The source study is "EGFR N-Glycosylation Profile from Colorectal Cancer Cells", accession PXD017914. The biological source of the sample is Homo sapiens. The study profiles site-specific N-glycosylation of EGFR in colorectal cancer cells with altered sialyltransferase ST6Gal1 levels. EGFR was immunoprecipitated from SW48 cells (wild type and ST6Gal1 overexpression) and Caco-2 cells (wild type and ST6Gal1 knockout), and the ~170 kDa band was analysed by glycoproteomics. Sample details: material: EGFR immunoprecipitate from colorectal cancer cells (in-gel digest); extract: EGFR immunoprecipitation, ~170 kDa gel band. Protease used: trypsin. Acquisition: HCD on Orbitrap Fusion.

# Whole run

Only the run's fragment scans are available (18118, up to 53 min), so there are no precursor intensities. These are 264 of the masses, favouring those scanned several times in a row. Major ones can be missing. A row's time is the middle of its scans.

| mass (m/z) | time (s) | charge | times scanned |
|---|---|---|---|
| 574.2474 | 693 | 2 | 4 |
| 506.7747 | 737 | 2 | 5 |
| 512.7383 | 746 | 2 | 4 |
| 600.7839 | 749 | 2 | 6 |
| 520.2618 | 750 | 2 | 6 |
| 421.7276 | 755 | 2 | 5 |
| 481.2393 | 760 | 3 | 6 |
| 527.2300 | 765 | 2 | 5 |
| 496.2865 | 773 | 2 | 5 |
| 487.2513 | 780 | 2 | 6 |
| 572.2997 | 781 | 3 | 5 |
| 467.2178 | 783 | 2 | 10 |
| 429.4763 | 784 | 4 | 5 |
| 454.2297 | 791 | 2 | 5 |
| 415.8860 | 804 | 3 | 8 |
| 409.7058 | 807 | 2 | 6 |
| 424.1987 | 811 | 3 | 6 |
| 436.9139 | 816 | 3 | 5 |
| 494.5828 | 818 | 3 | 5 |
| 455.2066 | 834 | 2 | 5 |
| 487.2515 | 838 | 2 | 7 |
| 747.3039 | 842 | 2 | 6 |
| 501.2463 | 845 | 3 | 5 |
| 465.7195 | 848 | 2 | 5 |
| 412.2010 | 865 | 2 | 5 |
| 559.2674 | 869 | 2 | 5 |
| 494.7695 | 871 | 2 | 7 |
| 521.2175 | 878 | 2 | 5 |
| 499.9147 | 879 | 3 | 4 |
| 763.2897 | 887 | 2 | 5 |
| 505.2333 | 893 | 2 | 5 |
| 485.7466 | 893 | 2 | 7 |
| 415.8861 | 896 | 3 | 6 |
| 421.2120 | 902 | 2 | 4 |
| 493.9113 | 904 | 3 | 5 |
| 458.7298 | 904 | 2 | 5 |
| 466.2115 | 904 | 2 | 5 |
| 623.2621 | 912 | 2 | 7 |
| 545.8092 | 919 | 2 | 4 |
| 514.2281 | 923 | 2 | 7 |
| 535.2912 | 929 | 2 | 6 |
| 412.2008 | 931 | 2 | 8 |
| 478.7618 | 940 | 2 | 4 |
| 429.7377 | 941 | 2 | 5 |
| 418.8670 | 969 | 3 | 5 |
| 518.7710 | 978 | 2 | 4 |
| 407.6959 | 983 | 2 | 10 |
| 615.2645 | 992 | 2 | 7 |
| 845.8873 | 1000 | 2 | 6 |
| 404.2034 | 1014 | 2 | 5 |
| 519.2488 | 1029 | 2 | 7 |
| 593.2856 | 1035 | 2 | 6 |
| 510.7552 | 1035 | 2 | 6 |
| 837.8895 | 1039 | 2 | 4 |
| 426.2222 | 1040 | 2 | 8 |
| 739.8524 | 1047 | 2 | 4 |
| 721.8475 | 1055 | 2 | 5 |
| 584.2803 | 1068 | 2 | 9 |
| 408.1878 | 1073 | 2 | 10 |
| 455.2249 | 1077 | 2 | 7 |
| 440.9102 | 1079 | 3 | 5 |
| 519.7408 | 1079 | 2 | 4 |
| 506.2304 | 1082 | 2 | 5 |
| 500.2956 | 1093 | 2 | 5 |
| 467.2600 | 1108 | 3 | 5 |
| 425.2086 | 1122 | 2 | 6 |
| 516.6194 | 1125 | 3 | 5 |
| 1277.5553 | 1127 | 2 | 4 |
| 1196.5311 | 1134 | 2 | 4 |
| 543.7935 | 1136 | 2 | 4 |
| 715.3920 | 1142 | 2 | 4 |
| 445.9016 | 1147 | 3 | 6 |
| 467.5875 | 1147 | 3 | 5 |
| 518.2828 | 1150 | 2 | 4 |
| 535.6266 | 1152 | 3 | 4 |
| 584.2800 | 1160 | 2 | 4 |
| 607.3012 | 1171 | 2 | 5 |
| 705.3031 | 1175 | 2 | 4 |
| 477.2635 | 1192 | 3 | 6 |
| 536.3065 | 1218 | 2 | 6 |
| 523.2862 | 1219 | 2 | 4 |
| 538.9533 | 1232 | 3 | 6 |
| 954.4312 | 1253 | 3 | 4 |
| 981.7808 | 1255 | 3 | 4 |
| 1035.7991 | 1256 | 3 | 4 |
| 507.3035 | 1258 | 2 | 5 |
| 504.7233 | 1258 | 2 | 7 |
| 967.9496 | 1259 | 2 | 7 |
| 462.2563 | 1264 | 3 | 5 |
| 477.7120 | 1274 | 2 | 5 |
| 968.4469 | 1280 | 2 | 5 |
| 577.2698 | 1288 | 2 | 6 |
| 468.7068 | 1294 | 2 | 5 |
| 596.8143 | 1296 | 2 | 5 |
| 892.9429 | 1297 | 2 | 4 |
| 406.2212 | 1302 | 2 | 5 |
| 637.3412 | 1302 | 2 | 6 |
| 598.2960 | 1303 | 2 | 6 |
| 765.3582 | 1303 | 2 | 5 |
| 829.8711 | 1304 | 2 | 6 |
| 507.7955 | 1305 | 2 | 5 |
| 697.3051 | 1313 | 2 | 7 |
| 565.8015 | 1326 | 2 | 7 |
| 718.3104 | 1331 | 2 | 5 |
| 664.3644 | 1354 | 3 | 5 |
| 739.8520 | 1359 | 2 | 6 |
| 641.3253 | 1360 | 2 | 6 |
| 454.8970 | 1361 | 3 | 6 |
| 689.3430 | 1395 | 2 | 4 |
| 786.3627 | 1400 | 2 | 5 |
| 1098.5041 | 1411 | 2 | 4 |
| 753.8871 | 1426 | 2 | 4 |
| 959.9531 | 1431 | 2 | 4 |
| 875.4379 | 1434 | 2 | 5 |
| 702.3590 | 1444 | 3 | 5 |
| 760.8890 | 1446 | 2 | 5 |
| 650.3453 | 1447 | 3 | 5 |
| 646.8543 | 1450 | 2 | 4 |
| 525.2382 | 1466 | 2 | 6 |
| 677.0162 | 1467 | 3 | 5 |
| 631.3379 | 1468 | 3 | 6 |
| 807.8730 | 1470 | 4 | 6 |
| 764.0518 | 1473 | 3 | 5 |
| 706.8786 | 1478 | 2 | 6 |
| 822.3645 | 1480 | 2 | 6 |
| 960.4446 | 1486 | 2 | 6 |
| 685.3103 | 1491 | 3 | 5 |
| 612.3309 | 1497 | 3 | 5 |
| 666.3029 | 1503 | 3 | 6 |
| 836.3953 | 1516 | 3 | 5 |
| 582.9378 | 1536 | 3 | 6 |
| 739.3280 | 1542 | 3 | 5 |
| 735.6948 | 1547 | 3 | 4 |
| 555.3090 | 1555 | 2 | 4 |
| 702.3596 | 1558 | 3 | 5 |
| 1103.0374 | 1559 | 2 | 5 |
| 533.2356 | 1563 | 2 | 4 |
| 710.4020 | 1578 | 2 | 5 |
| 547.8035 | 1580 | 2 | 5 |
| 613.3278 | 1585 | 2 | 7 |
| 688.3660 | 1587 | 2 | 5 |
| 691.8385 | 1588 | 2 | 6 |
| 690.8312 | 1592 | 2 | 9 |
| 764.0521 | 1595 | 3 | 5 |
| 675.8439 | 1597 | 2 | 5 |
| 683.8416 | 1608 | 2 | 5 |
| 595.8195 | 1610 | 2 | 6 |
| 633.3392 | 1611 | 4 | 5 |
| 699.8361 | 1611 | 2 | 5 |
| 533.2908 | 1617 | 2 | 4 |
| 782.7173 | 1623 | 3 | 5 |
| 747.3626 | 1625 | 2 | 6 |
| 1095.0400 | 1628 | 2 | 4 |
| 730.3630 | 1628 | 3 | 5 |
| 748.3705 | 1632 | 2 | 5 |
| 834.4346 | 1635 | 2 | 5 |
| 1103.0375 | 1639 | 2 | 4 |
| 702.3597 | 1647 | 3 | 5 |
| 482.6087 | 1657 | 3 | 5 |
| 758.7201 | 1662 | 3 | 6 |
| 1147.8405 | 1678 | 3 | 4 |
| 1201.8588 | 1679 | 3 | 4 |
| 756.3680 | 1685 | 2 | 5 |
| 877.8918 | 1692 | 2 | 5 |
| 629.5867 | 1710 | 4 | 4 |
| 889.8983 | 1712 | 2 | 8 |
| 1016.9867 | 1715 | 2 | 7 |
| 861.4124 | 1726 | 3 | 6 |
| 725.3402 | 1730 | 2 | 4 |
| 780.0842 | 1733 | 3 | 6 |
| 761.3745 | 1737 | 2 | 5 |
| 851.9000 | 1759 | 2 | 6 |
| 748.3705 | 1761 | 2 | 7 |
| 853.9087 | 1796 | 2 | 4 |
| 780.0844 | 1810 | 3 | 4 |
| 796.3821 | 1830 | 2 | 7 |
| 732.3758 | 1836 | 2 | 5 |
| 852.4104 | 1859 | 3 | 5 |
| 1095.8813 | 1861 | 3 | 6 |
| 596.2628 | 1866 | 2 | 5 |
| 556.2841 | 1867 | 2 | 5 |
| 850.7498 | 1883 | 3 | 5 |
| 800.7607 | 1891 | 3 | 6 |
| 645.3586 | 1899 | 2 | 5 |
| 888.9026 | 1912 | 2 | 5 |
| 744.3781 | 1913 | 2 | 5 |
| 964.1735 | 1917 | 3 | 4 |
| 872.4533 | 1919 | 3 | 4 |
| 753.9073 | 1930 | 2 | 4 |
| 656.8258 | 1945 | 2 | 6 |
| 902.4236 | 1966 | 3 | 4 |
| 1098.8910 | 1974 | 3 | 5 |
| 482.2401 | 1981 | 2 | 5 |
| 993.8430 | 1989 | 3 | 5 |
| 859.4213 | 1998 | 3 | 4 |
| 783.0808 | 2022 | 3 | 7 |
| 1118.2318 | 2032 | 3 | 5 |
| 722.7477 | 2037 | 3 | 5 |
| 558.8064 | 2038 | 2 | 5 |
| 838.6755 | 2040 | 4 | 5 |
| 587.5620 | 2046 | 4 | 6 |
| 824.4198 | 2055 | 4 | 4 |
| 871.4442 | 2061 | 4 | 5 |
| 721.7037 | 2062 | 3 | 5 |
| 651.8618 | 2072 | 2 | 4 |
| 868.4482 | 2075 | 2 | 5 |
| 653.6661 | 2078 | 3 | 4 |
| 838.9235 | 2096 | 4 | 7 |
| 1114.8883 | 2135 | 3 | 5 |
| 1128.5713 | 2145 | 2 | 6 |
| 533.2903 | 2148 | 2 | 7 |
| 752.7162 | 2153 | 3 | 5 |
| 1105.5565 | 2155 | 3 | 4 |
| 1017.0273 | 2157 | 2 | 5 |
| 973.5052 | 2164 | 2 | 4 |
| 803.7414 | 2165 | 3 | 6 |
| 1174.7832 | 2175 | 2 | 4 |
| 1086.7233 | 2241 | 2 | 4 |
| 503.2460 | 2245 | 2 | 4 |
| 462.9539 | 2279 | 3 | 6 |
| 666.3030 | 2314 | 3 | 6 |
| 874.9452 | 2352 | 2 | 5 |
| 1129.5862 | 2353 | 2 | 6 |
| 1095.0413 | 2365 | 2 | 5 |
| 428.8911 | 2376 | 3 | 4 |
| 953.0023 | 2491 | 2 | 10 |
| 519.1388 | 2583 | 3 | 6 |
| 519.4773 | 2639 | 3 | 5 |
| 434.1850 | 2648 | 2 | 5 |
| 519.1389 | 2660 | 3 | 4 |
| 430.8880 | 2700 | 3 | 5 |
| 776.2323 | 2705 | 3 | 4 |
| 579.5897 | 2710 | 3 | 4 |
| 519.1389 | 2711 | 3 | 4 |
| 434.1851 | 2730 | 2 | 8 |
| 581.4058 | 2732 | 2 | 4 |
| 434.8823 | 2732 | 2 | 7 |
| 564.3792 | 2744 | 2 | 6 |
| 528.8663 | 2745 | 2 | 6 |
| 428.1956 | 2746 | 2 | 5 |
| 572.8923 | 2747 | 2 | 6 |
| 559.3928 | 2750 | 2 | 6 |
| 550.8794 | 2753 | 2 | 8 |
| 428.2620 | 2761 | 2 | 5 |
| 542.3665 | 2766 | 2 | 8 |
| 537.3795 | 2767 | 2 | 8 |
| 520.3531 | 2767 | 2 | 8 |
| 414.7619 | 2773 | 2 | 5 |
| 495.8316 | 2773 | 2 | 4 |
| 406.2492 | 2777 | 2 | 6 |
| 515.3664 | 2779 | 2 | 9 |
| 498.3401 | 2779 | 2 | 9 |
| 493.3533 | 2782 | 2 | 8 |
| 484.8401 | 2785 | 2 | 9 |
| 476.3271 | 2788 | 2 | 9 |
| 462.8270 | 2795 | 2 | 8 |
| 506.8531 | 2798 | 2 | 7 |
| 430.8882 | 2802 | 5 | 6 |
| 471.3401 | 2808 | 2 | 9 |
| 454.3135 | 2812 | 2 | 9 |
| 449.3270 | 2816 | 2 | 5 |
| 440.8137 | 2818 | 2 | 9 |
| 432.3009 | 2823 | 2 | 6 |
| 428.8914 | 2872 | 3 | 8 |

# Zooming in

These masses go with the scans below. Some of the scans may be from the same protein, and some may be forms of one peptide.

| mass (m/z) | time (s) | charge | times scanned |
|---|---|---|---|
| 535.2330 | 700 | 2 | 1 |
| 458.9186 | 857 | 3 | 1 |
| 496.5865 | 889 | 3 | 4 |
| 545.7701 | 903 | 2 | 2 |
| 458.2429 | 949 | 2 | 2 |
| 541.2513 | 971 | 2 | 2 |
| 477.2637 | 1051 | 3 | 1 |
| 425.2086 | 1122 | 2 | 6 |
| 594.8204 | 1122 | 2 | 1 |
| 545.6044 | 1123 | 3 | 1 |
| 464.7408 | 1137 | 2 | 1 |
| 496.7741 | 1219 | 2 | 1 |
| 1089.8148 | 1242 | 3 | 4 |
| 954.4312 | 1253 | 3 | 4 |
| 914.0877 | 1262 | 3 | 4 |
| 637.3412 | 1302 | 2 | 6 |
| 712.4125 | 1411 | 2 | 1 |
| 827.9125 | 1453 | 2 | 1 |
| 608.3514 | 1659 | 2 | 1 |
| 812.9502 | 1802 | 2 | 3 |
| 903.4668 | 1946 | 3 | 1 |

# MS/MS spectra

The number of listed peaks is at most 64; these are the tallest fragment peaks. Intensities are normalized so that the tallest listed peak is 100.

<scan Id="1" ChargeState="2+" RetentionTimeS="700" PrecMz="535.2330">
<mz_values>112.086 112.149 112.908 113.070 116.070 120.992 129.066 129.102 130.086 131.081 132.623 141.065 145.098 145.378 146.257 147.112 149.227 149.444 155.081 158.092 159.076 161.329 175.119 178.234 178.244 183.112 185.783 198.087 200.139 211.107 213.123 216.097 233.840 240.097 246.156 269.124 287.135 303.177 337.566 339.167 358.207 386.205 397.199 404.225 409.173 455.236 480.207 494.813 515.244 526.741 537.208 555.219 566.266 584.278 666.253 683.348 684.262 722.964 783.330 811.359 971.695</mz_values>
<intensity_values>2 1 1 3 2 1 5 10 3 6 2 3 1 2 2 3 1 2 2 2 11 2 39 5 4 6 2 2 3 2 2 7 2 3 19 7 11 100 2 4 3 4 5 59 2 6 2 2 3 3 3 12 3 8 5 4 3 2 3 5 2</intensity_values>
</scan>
Annotated peaks:
175.119 → y1 +R
246.156 → y2 +A
303.177 → y3 +G
404.225 → y4 +T
555.219 → y5 +C(+47.98)
684.262 → y6 +E
783.330 → y7 +V
159.076 → b2 +AS
287.135 → b3 +Q
386.205 → b4 +V
515.244 → b5 +E
158.092 → y1-NH3
537.208 → y5-H2O
141.065 → b2-H2O
269.124 → b3-H2O
131.081 → a2
358.207 → a4
129.066 → internal GA
198.087 → internal SQ-H2O
216.097 → internal SQ
112.086 → immonium R-NH3
Best match: ASQVEC(+47.98)TGAR
Conf.: 0.90
From: Leucine-rich repeat-containing protein 15 (LRRC15, Q8TF66)

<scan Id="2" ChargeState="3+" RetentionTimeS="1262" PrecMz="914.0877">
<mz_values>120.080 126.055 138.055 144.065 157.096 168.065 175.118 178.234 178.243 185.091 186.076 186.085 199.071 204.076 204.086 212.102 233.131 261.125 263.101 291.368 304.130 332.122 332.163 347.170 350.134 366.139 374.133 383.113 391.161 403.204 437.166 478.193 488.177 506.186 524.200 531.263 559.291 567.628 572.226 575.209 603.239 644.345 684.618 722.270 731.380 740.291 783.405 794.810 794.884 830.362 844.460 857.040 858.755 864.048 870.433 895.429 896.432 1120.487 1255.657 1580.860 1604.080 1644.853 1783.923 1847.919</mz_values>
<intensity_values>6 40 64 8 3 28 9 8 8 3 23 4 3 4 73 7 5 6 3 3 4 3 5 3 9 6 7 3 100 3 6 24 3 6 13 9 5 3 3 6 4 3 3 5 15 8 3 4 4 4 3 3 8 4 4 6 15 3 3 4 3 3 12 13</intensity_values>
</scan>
Annotated peaks:
175.118 → y1 +R
403.204 → y3 +NN
531.263 → y4 +Q
644.345 → y5 +L
731.380 → y6 +S
844.460 → y7 +I
261.125 → b2 +M(+15.99)L
332.163 → b3 +A
559.291 → b5 +NL
233.131 → a2
138.055 → oxonium HexNAc fragment
144.065 → oxonium HexNAc fragment
168.065 → oxonium HexNAc-2H2O
186.076 → oxonium HexNAc-H2O
204.086 → oxonium HexNAc
366.139 → oxonium HexHexNAc
1644.853 → Y0
1847.919 → Y1
Best match: M(+15.99)LANLQN(+1095.40)ISLQNNR
Conf.: 0.90
From: Leucine-rich repeat-containing protein 15 (LRRC15, Q8TF66)

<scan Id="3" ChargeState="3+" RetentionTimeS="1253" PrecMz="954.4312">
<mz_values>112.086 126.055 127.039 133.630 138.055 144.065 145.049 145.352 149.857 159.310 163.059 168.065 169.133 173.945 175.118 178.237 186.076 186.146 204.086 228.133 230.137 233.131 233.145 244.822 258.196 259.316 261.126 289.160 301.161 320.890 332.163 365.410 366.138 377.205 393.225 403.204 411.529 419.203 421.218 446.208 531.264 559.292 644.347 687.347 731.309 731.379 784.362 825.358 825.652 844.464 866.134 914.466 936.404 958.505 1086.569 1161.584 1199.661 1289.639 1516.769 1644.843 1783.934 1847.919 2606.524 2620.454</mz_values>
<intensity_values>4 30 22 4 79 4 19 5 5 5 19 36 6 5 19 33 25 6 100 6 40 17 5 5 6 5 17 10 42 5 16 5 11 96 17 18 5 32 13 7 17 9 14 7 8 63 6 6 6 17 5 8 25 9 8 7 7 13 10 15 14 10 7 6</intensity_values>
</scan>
Annotated peaks:
175.118 → y1 +R
289.160 → y2 +N
403.204 → y3 +N
531.264 → y4 +Q
644.347 → y5 +L
731.379 → y6 +S
844.464 → y7 +I
958.505 → y8 +N
1086.569 → y9 +Q
1199.661 → y10 +L
261.126 → b2 +M(+15.99)L
332.163 → b3 +A
446.208 → b4 +N
559.292 → b5 +L
687.347 → b6 +Q
914.466 → b8 +NI
784.362 → b7-NH3
233.131 → a2
138.055 → oxonium HexNAc fragment
144.065 → oxonium HexNAc fragment
168.065 → oxonium HexNAc-2H2O
186.076 → oxonium HexNAc-H2O
204.086 → oxonium HexNAc
366.138 → oxonium HexHexNAc
1644.843 → Y0
1847.919 → Y1
228.133 → internal NL
112.086 → immonium R-NH3
Best match: M(+15.99)LANLQN(+1216.42)ISLQNNR
Conf.: 0.90
From: Leucine-rich repeat-containing protein 15 (LRRC15, Q8TF66)

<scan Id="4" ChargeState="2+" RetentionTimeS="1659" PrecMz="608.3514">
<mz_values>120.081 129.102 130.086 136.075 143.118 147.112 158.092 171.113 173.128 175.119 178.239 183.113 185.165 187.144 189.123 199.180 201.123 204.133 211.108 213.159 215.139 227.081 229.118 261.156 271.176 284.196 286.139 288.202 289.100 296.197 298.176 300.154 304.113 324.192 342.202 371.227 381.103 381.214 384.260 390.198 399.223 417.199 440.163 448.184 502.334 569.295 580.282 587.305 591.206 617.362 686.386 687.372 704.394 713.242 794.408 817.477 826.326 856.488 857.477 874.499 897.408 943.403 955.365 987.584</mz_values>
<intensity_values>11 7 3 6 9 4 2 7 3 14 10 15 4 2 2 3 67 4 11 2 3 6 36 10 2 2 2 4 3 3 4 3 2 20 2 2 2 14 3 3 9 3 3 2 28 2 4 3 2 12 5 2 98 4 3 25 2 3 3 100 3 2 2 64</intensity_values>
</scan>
Annotated peaks: -
Best match: no reliable match

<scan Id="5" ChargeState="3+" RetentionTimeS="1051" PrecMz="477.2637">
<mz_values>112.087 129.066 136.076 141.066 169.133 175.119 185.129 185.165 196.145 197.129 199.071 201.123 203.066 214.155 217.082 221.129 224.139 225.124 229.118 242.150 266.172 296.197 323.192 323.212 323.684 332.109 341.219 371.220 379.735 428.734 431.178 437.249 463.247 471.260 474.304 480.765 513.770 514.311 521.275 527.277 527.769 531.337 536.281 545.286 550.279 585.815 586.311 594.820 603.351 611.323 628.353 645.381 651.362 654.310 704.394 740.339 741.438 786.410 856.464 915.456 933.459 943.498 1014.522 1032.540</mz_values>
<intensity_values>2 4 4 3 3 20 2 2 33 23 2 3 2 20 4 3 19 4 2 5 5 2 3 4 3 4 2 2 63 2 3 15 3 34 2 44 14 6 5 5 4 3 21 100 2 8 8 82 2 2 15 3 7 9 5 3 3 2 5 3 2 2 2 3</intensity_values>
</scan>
Annotated peaks:
175.119 → y1 +R
531.337 → y4 +SLR
266.172 → y4²⁺
645.381 → y5 +N
323.192 → y5²⁺
379.735 → y6²⁺ +I
437.249 → y7²⁺ +D
480.765 → y8²⁺ +S
545.286 → y9²⁺ +E
594.820 → y10²⁺ +V
651.362 → y11²⁺ +L
242.150 → b2 +QL
341.219 → b3 +V
514.311 → y4-NH3
628.353 → y5-NH3
741.438 → y6-NH3
371.220 → y6-NH3²⁺
856.464 → y7-NH3
428.734 → y7-NH3²⁺
943.498 → y8-NH3
536.281 → y9-H2O²⁺
585.815 → y10-H2O²⁺
586.311 → y10-NH3²⁺
224.139 → b2-H2O
225.124 → b2-NH3
323.212 → b3-H2O
654.310 → b6-H2O
214.155 → a2
471.260 → parent-H2O³⁺
199.071 → internal ES-H2O
201.123 → internal SL
203.066 → internal SD
217.082 → internal ES
229.118 → internal VE
332.109 → internal ESD
431.178 → internal VESD
112.087 → immonium R-NH3
Best match: QLVESDINSLRR
Conf.: 0.99
From: Keratin, type I cuticular Ha3-II (KRT33B, Q14525) (or a close relative), a common contaminant

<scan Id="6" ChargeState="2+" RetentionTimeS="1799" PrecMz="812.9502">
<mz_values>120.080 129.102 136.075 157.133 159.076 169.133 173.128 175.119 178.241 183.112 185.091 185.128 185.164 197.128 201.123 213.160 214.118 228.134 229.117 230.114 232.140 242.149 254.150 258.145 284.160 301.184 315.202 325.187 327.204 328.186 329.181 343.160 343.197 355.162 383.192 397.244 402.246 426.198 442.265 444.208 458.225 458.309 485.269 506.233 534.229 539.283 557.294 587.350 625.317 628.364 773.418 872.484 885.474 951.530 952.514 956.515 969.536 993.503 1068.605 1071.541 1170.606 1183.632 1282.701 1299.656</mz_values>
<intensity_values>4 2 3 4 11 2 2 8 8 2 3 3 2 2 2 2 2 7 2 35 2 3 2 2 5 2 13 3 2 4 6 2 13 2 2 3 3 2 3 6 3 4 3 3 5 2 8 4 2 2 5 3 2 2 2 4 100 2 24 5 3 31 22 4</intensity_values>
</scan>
Annotated peaks:
175.119 → y1 +R
232.140 → y2 +G
458.309 → y4 +LL
587.350 → y5 +E
773.418 → y7 +GE
872.484 → y8 +V
969.536 → y9 +P
485.269 → y9²⁺
1068.605 → y10 +V
1183.632 → y11 +D
1282.701 → y12 +V
159.076 → b2 +TG
230.114 → b3 +A
343.197 → b4 +I
442.265 → b5 +V
557.294 → b6 +D
951.530 → y9-H2O
952.514 → y9-NH3
325.187 → b4-H2O
539.283 → b6-H2O
315.202 → a4
157.133 → internal AI-CO
169.133 → internal VP-CO
185.128 → internal AI
185.164 → internal IV-CO
197.128 → internal VP
213.160 → internal IV
242.149 → internal GAI
254.150 → internal PVG
328.186 → internal IVD
383.192 → internal PVGE
625.317 → internal PVGEEL
Best match: TGAIVDVPVGEELLGR
Conf.: 0.99
From: ATP synthase F(1) complex subunit alpha, mitochondrial (ATP5F1A, P25705)

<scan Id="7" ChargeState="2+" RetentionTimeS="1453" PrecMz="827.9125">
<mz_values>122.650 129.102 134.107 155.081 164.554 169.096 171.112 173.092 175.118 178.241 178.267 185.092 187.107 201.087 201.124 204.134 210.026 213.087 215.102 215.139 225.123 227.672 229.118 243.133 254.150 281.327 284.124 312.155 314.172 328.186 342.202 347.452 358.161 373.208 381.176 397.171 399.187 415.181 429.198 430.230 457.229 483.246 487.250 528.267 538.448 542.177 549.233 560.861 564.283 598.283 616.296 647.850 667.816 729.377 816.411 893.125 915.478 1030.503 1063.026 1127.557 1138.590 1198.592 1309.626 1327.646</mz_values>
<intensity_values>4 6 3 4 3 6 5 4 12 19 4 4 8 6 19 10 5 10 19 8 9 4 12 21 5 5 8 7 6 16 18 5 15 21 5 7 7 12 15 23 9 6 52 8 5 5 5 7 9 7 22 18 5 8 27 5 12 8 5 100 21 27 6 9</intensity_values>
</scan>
Annotated peaks:
204.134 → y2 +GK
430.230 → y4 +PE
487.250 → y5 +G
616.296 → y6 +E
729.377 → y7 +L
816.411 → y8 +S
915.478 → y9 +V
1030.503 → y10 +D
1127.557 → y11 +P
564.283 → y11²⁺
1198.592 → y12 +A
1327.646 → y13 +E
215.102 → b2 +VD
328.186 → b3 +I
457.229 → b4 +E
528.267 → b5 +A
129.102 → y1-H2O
598.283 → y6-H2O
1309.626 → y13-H2O
187.107 → a2
155.081 → internal GP
169.096 → internal AP
173.092 → internal EA-CO
185.092 → internal PD-CO
201.087 → internal EA
201.124 → internal SL
213.087 → internal PD
215.139 → internal IE-CO
225.123 → internal IE-H2O
229.118 → internal DI
243.133 → internal IE
284.124 → internal APD
312.155 → internal PDV
314.172 → internal IEA
358.161 → internal DIE
399.187 → internal PDVS
429.198 → internal DIEA
Best match: VDIEAPDVSLEGPEGK
Conf.: 0.99
From: Neuroblast differentiation-associated protein AHNAK (AHNAK, Q09666)

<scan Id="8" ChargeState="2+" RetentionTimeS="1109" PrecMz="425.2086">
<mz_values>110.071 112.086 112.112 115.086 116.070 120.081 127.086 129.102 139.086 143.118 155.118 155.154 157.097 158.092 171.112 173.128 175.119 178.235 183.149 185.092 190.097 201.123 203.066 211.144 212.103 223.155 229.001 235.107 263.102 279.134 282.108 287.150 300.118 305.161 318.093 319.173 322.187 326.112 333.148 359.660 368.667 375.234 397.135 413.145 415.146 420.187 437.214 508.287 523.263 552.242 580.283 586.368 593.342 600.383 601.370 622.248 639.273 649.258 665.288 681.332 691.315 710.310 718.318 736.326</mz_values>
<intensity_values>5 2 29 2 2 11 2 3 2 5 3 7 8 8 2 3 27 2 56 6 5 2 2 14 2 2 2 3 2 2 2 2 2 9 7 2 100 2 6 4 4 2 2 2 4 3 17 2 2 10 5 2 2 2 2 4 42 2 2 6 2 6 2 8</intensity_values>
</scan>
Annotated peaks:
175.119 → y1 +R
322.187 → y2 +F
437.214 → y3 +D
552.242 → y4 +D
639.273 → y5 +S
710.310 → y6 +A
211.144 → b2 +(+26.02)-LA
158.092 → y1-NH3
305.161 → y2-NH3
420.187 → y3-NH3
622.248 → y5-NH3
112.112 → a1
183.149 → a2
203.066 → internal SD
235.107 → internal DF-CO
263.102 → internal DF
318.093 → internal SDD
112.086 → immonium R-NH3
120.081 → immonium F
Best match: (+26.02)-LASDDFR
Conf.: 0.60
Other possibilities: other 0.40
From: Keratin, type I cuticular Ha3-I (KRT33A, O76009) (or a close relative), a common contaminant, if the peptide is right

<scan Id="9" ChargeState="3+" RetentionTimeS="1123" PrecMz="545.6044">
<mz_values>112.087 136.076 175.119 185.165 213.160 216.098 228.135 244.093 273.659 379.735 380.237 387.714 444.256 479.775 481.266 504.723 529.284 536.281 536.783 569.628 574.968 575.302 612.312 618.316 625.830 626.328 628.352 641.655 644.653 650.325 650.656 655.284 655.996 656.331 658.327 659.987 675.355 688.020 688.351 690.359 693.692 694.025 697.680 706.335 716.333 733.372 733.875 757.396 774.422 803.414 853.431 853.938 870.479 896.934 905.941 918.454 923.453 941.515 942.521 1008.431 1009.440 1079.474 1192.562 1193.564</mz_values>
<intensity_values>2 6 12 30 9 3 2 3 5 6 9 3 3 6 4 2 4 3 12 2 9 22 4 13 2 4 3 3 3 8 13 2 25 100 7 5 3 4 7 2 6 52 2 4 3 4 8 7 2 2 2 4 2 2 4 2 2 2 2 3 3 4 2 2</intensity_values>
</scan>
Annotated peaks:
175.119 → y1 +R
706.335 → y6
112.087 → immonium R-NH3
Best match: RDSLENTLTETEAR
Conf.: 0.30
Other possibilities: other 0.70

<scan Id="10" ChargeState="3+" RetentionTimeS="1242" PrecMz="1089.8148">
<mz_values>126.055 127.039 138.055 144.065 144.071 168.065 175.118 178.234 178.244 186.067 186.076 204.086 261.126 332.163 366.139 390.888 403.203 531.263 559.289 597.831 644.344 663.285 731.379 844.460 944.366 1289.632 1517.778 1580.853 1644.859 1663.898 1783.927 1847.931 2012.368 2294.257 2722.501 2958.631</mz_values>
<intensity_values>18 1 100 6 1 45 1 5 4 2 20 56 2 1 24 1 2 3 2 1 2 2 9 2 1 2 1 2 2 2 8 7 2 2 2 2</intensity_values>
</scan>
Annotated peaks: -
Best match: unassigned

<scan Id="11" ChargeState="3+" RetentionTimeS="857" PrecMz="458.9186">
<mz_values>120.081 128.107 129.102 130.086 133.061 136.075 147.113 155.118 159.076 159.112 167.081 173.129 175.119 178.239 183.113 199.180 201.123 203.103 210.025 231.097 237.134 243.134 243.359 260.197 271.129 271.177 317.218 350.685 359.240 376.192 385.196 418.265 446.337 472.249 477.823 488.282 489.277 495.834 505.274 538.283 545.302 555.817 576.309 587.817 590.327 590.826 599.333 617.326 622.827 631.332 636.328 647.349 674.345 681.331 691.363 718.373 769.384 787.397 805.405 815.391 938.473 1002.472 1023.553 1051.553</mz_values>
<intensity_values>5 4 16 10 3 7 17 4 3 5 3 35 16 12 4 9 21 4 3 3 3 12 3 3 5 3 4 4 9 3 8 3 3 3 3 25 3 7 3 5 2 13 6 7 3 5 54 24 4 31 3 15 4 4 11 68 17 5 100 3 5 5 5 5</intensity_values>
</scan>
Annotated peaks:
147.113 → y1 +K
260.197 → y2 +I
317.218 → y3 +G
159.112 → y3²⁺
418.265 → y4 +T
538.283 → y9²⁺
587.817 → y10²⁺ +V
631.332 → y11²⁺ +S
201.123 → b2 +IS
129.102 → y1-H2O
130.086 → y1-NH3
555.817 → y10-CH4SO²⁺
599.333 → y11-CH4SO²⁺
183.113 → b2-H2O
1051.553 → b10-CH4SO
173.129 → a2
472.249 → internal SVRE
Best match: ISVREPM(+15.99)QTGIK
Conf.: 0.70
Other possibilities: other 0.30
From: ATP synthase F(1) complex subunit alpha, mitochondrial (ATP5F1A, P25705), if the peptide is right

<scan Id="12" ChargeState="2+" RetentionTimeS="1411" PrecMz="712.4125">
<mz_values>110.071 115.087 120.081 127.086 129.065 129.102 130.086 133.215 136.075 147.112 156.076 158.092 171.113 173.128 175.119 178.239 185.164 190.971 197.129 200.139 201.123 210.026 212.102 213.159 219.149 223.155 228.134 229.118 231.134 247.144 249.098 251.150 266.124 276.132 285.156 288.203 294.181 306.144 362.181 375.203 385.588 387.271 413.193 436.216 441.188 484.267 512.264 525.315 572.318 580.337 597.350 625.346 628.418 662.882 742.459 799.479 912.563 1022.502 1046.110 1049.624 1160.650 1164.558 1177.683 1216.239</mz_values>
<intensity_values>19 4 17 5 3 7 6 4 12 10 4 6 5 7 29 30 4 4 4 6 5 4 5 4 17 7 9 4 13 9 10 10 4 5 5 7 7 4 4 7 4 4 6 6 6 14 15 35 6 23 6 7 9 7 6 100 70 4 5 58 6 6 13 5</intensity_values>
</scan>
Annotated peaks:
175.119 → y1 +R
288.203 → y2 +L
387.271 → y3 +V
628.418 → y5 +LQ
742.459 → y6 +N
799.479 → y7 +G
912.563 → y8 +L
1049.624 → y9 +H
525.315 → y9²⁺
1177.683 → y10 +Q
662.882 → y11²⁺ +F
247.144 → b2 +VF
375.203 → b3 +Q
512.264 → b4 +H
625.346 → b5 +L
158.092 → y1-NH3
1160.650 → y10-NH3
219.149 → a2
484.267 → a4
597.350 → a5
171.113 → internal LG
185.164 → internal VL-CO
200.139 → internal NL-CO
213.159 → internal VL
223.155 → internal HL-CO
228.134 → internal NL
251.150 → internal HL
266.124 → internal QH
276.132 → internal FQ
285.156 → internal LGN
413.193 → internal FQH
110.071 → immonium H
120.081 → immonium F
Best match: VFQHLGNLQVLR
Conf.: 0.99
From: Leucine-rich repeat-containing protein 15 (LRRC15, Q8TF66)

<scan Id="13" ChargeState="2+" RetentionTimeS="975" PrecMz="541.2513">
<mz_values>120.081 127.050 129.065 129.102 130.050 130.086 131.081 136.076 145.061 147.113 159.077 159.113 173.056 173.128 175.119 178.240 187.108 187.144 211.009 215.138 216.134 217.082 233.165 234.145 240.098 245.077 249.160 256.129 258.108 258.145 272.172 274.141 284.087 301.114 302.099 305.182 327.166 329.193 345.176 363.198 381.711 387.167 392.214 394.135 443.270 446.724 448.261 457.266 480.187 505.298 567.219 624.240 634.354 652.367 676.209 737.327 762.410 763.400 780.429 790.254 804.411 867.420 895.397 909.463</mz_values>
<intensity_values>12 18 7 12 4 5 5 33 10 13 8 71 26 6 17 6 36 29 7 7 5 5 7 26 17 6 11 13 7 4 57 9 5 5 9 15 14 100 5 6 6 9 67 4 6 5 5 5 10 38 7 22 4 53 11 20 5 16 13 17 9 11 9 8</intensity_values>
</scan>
Annotated peaks:
175.119 → y1 +R
272.172 → y2 +P
329.193 → y3 +G
480.187 → y4 +C(+47.98)
567.219 → y5 +S
624.240 → y6 +G
737.327 → y7 +L
895.397 → y9 +SA
187.108 → b2 +SV
274.141 → b3 +S
345.176 → b4 +A
256.129 → b3-H2O
327.166 → b4-H2O
159.113 → a2
258.145 → internal VSA
Best match: SVSALGSC(+47.98)GPR
Conf.: 0.90

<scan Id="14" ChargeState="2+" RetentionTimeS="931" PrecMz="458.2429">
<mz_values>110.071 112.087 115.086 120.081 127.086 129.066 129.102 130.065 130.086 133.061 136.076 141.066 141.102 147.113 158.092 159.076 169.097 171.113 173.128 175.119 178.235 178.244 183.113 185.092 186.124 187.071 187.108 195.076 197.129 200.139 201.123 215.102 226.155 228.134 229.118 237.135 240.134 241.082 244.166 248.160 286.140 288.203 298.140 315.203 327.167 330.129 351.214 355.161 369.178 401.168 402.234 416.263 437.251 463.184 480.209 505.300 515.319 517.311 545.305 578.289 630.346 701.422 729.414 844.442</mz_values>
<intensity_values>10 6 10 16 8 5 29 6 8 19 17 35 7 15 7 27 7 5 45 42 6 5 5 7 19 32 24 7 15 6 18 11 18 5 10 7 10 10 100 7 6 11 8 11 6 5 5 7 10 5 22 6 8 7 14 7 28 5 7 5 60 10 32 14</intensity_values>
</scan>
Annotated peaks:
147.113 → y1 +K
244.166 → y2 +P
315.203 → y3 +A
402.234 → y4 +S
515.319 → y5 +I
630.346 → y6 +D
729.414 → y7 +V
844.442 → y8 +N(+0.98)
187.071 → b2 +AN(+0.98)
286.140 → b3 +V
401.168 → b4 +D
129.102 → y1-H2O
130.086 → y1-NH3
226.155 → y2-H2O
159.076 → a2
330.129 → internal N(+0.98)VD
Best match: AN(+0.98)VDISAPK
Conf.: 0.99
From: Neuroblast differentiation-associated protein AHNAK (AHNAK, Q09666)

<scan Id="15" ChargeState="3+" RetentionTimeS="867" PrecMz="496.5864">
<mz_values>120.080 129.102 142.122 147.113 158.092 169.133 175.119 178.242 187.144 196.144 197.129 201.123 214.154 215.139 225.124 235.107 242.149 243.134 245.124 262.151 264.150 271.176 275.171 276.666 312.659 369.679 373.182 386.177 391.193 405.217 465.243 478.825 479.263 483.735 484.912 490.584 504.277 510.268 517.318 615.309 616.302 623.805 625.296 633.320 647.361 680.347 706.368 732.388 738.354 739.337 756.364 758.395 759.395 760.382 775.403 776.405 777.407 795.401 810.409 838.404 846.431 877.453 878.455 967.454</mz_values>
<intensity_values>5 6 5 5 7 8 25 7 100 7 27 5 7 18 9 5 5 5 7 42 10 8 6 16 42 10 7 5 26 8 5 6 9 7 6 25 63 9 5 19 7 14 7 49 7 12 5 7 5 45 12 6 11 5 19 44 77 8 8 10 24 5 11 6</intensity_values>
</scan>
Annotated peaks:
175.119 → y1 +R
262.151 → y2 +S
391.193 → y3 +E
504.277 → y4 +L
633.320 → y5 +E
623.805 → y10²⁺
680.347 → y11²⁺ +L
242.149 → b2 +QL
264.150 → b4²⁺ +ER
158.092 → y1-NH3
245.124 → y2-NH3
373.182 → y3-H2O
615.309 → y5-H2O
225.124 → b2-NH3
510.268 → b4-NH3
838.404 → b7-NH3
967.454 → b8-NH3
483.735 → b8-H2O²⁺
214.154 → a2
490.584 → parent-H2O³⁺
Best match: QLERE(+14.02)NAELESR
Conf.: 0.75
Other possibilities: QLE(+14.02)RENAELESR 0.05; other 0.20

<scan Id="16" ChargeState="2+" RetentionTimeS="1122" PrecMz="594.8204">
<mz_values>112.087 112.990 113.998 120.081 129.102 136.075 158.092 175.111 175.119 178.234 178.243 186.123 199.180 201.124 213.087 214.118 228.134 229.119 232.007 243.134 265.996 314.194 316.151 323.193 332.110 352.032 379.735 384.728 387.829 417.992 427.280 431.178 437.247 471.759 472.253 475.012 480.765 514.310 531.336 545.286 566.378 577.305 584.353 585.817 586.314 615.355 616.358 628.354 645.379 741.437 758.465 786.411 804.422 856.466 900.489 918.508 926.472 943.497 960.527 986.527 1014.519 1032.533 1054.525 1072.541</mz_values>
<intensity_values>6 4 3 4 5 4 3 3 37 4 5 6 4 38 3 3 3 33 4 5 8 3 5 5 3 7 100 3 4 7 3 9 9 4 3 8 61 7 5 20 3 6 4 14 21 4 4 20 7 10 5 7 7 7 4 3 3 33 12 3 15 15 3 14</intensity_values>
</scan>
Annotated peaks:
175.119 → y1 +R
531.336 → y4 +SIR
645.379 → y5 +N
323.193 → y5²⁺
758.465 → y6 +I
379.735 → y6²⁺
437.247 → y7²⁺ +D
960.527 → y8 +S
480.765 → y8²⁺
545.286 → y9²⁺ +E
229.119 → b2 +VE
316.151 → b3 +S
431.178 → b4 +D
1014.519 → b9
158.092 → y1-NH3
314.194 → y2-NH3
427.280 → y3-NH3
514.310 → y4-NH3
628.354 → y5-NH3
741.437 → y6-NH3
856.466 → y7-NH3
943.497 → y8-NH3
471.759 → y8-H2O²⁺
472.253 → y8-NH3²⁺
1072.541 → y9-NH3
201.124 → a2
986.527 → a9
585.817 → parent-H2O²⁺
228.134 → internal IN
332.110 → internal ESD
112.087 → immonium R-NH3
Best match: VESDINSIRR
Conf.: 0.50
Other possibilities: VESDINSLRR 0.50
From: Keratin, type I cuticular Ha3-II (KRT33B, Q14525) (or a close relative), a common contaminant

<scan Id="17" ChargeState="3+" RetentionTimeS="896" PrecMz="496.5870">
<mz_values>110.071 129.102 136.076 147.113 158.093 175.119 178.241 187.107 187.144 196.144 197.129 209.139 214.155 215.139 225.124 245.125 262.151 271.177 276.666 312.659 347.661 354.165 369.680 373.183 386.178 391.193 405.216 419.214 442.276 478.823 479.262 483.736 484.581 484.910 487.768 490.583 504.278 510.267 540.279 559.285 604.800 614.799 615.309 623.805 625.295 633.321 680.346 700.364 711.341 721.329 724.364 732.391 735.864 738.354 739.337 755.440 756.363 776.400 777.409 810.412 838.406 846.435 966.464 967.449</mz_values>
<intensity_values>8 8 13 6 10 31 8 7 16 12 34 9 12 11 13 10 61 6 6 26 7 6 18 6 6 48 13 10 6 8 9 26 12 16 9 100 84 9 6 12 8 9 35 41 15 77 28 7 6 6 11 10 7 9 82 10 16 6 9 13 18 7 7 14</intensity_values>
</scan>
Annotated peaks:
175.119 → y1 +R
262.151 → y2 +S
391.193 → y3 +E
504.278 → y4 +L
633.321 → y5 +E
559.285 → y9²⁺
623.805 → y10²⁺ +E
680.346 → y11²⁺ +L
158.093 → y1-NH3
245.125 → y2-NH3
373.183 → y3-H2O
615.309 → y5-H2O
614.799 → y10-H2O²⁺
225.124 → b2-NH3
354.165 → b3-NH3
510.267 → b4-NH3
838.406 → b7-NH3
419.214 → b7-H2O²⁺
966.464 → b8-H2O
967.449 → b8-NH3
483.736 → b8-H2O²⁺
540.279 → b9-H2O²⁺
604.800 → b10-H2O²⁺
214.155 → a2
490.583 → parent-H2O³⁺
Best match: QLERE(+14.02)NAELESR
Conf.: 0.80
Other possibilities: other 0.20

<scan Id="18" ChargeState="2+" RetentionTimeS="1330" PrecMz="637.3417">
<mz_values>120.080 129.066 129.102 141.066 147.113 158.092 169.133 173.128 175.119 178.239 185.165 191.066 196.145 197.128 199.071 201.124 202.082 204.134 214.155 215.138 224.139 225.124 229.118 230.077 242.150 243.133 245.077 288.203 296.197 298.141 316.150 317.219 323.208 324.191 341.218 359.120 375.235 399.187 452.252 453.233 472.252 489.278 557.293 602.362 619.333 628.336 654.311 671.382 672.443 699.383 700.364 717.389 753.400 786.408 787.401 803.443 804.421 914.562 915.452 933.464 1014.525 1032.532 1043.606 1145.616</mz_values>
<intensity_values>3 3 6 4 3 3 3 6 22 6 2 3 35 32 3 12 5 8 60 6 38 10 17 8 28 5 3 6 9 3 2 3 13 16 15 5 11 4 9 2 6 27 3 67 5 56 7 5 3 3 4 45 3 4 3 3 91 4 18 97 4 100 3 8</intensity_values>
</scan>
Relative to scan 5, this peptide measures about 156.10 Da lighter. Shared peaks include that scan's b2, b3 and y1. Shifted by that mass: scan 5's y4 to 375.235 (y3 here), y5 to 489.278 (y4 here).
Annotated peaks:
175.119 → y1 +R
288.203 → y2 +L
375.235 → y3 +S
489.278 → y4 +N
602.362 → y5 +I
717.389 → y6 +D
804.421 → y7 +S
933.464 → y8 +E
1032.532 → y9 +V
1145.616 → y10 +L
242.150 → b2 +QL
341.218 → b3 +V
557.293 → b5 +ES
158.092 → y1-NH3
472.252 → y4-NH3
699.383 → y6-H2O
700.364 → y6-NH3
786.408 → y7-H2O
787.401 → y7-NH3
915.452 → y8-H2O
1014.525 → y9-H2O
224.139 → b2-H2O
225.124 → b2-NH3
323.208 → b3-H2O
324.191 → b3-NH3
452.252 → b4-H2O
453.233 → b4-NH3
654.311 → b6-H2O
214.155 → a2
628.336 → parent-H2O²⁺
173.128 → internal SL-CO
201.124 → internal SL
202.082 → internal NS
229.118 → internal VE
298.141 → internal VES-H2O
316.150 → internal VES
Best match: QLVESDINSLR
Conf.: 0.99
From: Keratin, type I cuticular Ha3-II (KRT33B, Q14525) (or a close relative), a common contaminant

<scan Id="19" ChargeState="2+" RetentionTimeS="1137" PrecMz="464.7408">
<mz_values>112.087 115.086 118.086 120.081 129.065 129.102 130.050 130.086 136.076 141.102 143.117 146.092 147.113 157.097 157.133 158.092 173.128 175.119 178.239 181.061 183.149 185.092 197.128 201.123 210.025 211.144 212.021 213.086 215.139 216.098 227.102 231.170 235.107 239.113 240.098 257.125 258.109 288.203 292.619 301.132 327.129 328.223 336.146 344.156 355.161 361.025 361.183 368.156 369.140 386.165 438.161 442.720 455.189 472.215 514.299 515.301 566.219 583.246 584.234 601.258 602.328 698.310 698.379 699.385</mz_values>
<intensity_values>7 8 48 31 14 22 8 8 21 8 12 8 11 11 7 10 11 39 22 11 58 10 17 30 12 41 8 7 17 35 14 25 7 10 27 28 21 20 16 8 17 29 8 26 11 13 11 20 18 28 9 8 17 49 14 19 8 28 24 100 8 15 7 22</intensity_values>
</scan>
Annotated peaks:
118.086 → y1 +V
231.170 → y2 +L
328.223 → y3 +P
216.098 → b2 +SQ
344.156 → b3 +Q
472.215 → b4 +Q
601.258 → b5 +E
698.310 → b6 +P
327.129 → b3-NH3
455.189 → b4-NH3
583.246 → b5-H2O
584.234 → b5-NH3
355.161 → internal QEP
368.156 → internal QQE-H2O
386.165 → internal QQE
Best match: SQQQEPLV
Conf.: 0.99
From: Keratin, type I cuticular Ha3-I (KRT33A, O76009) (or a close relative), a common contaminant

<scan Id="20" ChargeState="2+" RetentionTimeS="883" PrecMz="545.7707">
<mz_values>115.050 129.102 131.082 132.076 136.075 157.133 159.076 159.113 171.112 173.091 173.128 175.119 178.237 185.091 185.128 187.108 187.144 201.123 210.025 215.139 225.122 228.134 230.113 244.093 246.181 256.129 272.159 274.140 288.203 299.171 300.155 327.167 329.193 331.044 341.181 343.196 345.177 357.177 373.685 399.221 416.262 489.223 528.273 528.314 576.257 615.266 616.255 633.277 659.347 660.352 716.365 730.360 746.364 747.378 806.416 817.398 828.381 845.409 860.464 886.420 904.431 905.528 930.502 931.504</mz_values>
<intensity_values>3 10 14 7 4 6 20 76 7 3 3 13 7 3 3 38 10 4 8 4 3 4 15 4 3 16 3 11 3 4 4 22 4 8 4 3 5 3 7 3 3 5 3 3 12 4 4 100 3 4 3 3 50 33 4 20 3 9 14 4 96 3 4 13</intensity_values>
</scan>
Compared with scan 13, this peptide measures about 9.04 Da heavier. Shared peaks include that scan's b2, b3, b4, y1 and y3. Shifted by that mass: scan 13's y4 to 489.223, y5 to 576.257, y6 to 633.277, y7 to 746.364, y9 to 904.431.
Annotated peaks:
175.119 → y1 +R
329.193 → y3 +GP
489.223 → y4 +C(+57.02)
576.257 → y5 +S
633.277 → y6 +G
746.364 → y7 +L
373.685 → y7²⁺
817.398 → y8 +A
904.431 → y9 +S
187.108 → b2 +SV
274.140 → b3 +S
345.177 → b4 +A
615.266 → y6-H2O
616.255 → y6-NH3
886.420 → y9-H2O
256.129 → b3-H2O
327.167 → b4-H2O
159.113 → a2
131.082 → internal SA-CO
157.133 → internal AL-CO
159.076 → internal SA
171.112 → internal LG
185.128 → internal AL
272.159 → internal SAL
Best match: SVSALGSC(+57.02)GPR
Conf.: 0.99

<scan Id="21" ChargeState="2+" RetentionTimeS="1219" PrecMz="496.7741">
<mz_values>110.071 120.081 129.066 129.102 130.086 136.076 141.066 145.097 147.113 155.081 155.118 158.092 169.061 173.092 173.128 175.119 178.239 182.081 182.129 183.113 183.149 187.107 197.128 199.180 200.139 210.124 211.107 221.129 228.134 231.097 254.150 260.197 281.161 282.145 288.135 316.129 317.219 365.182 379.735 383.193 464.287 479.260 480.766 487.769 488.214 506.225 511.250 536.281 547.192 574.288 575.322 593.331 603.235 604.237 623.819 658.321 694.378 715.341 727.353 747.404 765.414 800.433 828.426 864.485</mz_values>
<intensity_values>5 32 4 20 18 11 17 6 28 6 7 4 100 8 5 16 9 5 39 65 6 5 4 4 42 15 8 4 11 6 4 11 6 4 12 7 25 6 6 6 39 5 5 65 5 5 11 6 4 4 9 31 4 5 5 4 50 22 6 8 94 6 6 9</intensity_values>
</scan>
Annotated peaks: -
Best match: no confident match

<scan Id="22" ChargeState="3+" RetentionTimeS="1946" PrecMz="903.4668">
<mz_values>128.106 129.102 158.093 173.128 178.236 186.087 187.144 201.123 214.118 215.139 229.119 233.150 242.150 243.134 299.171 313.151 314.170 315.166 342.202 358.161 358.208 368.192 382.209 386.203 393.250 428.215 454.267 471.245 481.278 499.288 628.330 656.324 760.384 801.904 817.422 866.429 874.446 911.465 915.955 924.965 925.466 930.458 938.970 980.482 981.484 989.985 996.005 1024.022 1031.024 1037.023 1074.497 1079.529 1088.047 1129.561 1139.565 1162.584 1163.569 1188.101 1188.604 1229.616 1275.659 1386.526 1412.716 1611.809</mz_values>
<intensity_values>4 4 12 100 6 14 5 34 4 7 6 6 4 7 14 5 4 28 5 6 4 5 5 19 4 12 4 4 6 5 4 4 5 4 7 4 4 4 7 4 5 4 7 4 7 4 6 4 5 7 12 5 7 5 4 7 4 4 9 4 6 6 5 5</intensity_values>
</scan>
Annotated peaks:
233.150 → y2 +LT
1275.659 → y11
1412.716 → y12 +H
1611.809 → y14 +AQ
201.123 → b2 +TV
315.166 → b3 +N
386.203 → b4 +A
499.288 → b5 +L
628.330 → b6 +E
1188.101 → b21²⁺
215.139 → y2-H2O
1188.604 → y21-H2O²⁺
368.192 → b4-H2O
481.278 → b5-H2O
1229.616 → b22-H2O²⁺
173.128 → a2
358.208 → a4
158.093 → internal NA-CO
186.087 → internal NA
214.118 → internal VN
229.119 → internal EV
242.150 → internal LQ
243.134 → internal LE
299.171 → internal NAL
314.170 → internal ALE
342.202 → internal LEV
358.161 → internal EVE
428.215 → internal NALE
471.245 → internal LEVE
Best match: TVNALEVELQAQHNLRDSLENTLT
Conf.: 0.90

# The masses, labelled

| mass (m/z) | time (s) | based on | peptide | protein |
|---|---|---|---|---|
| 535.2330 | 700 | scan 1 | ASQVEC(+47.98)TGAR | LRRC15 |
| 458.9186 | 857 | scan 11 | ISVREPM(+15.99)QTGIK (uncertain) | ATP5F1A, if the peptide is right |
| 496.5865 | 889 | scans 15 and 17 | QLERE(+14.02)NAELESR (uncertain) | - |
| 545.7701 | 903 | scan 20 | SVSALGSC(+57.02)GPR | - |
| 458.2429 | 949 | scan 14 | AN(+0.98)VDISAPK | AHNAK |
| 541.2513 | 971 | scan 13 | SVSALGSC(+47.98)GPR | - |
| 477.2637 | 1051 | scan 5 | QLVESDINSLRR | KRT33B (or a close relative), a contaminant |
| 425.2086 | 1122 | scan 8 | (+26.02)-LASDDFR (uncertain) | KRT33A (or a close relative), a contaminant, if the peptide is right |
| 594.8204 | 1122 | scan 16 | VESDINSIRR (I or L uncertain) | KRT33B (or a close relative), a contaminant |
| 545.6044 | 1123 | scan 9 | RDSLENTLTETEAR (only a guess) | - |
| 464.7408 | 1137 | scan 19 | SQQQEPLV | KRT33A (or a close relative), a contaminant |
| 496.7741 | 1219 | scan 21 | unknown | - |
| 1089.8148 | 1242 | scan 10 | unknown | - |
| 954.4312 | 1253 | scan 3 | M(+15.99)LANLQN(+1216.42)ISLQNNR | LRRC15 |
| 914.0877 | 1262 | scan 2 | M(+15.99)LANLQN(+1095.40)ISLQNNR | LRRC15 |
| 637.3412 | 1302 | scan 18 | QLVESDINSLR | KRT33B (or a close relative), a contaminant |
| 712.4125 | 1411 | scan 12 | VFQHLGNLQVLR | LRRC15 |
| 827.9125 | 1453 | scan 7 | VDIEAPDVSLEGPEGK | AHNAK |
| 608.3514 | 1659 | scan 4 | unknown | - |
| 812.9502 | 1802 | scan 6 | TGAIVDVPVGEELLGR | ATP5F1A |
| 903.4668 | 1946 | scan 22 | TVNALEVELQAQHNLRDSLENTLT | - |

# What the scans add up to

- Scans 1, 2, 3 and 12: 3 peptides of Leucine-rich repeat-containing protein 15 (LRRC15, Q8TF66). These scans cover residues 34-43, 192-203 and 363-376 of its 581 residues.
- Scans 5, 16 and 18: 3 peptides of Keratin, type I cuticular Ha3-II (KRT33B, Q14525), a common contaminant. These scans cover residues 153-164 of its 404 residues. 1 of the peptides could also come from a close relative.
- Scans 7 and 14: 2 peptides of Neuroblast differentiation-associated protein AHNAK (AHNAK, Q09666). These scans cover residues 1025-1033 and 1162-1177 of its 5890 residues.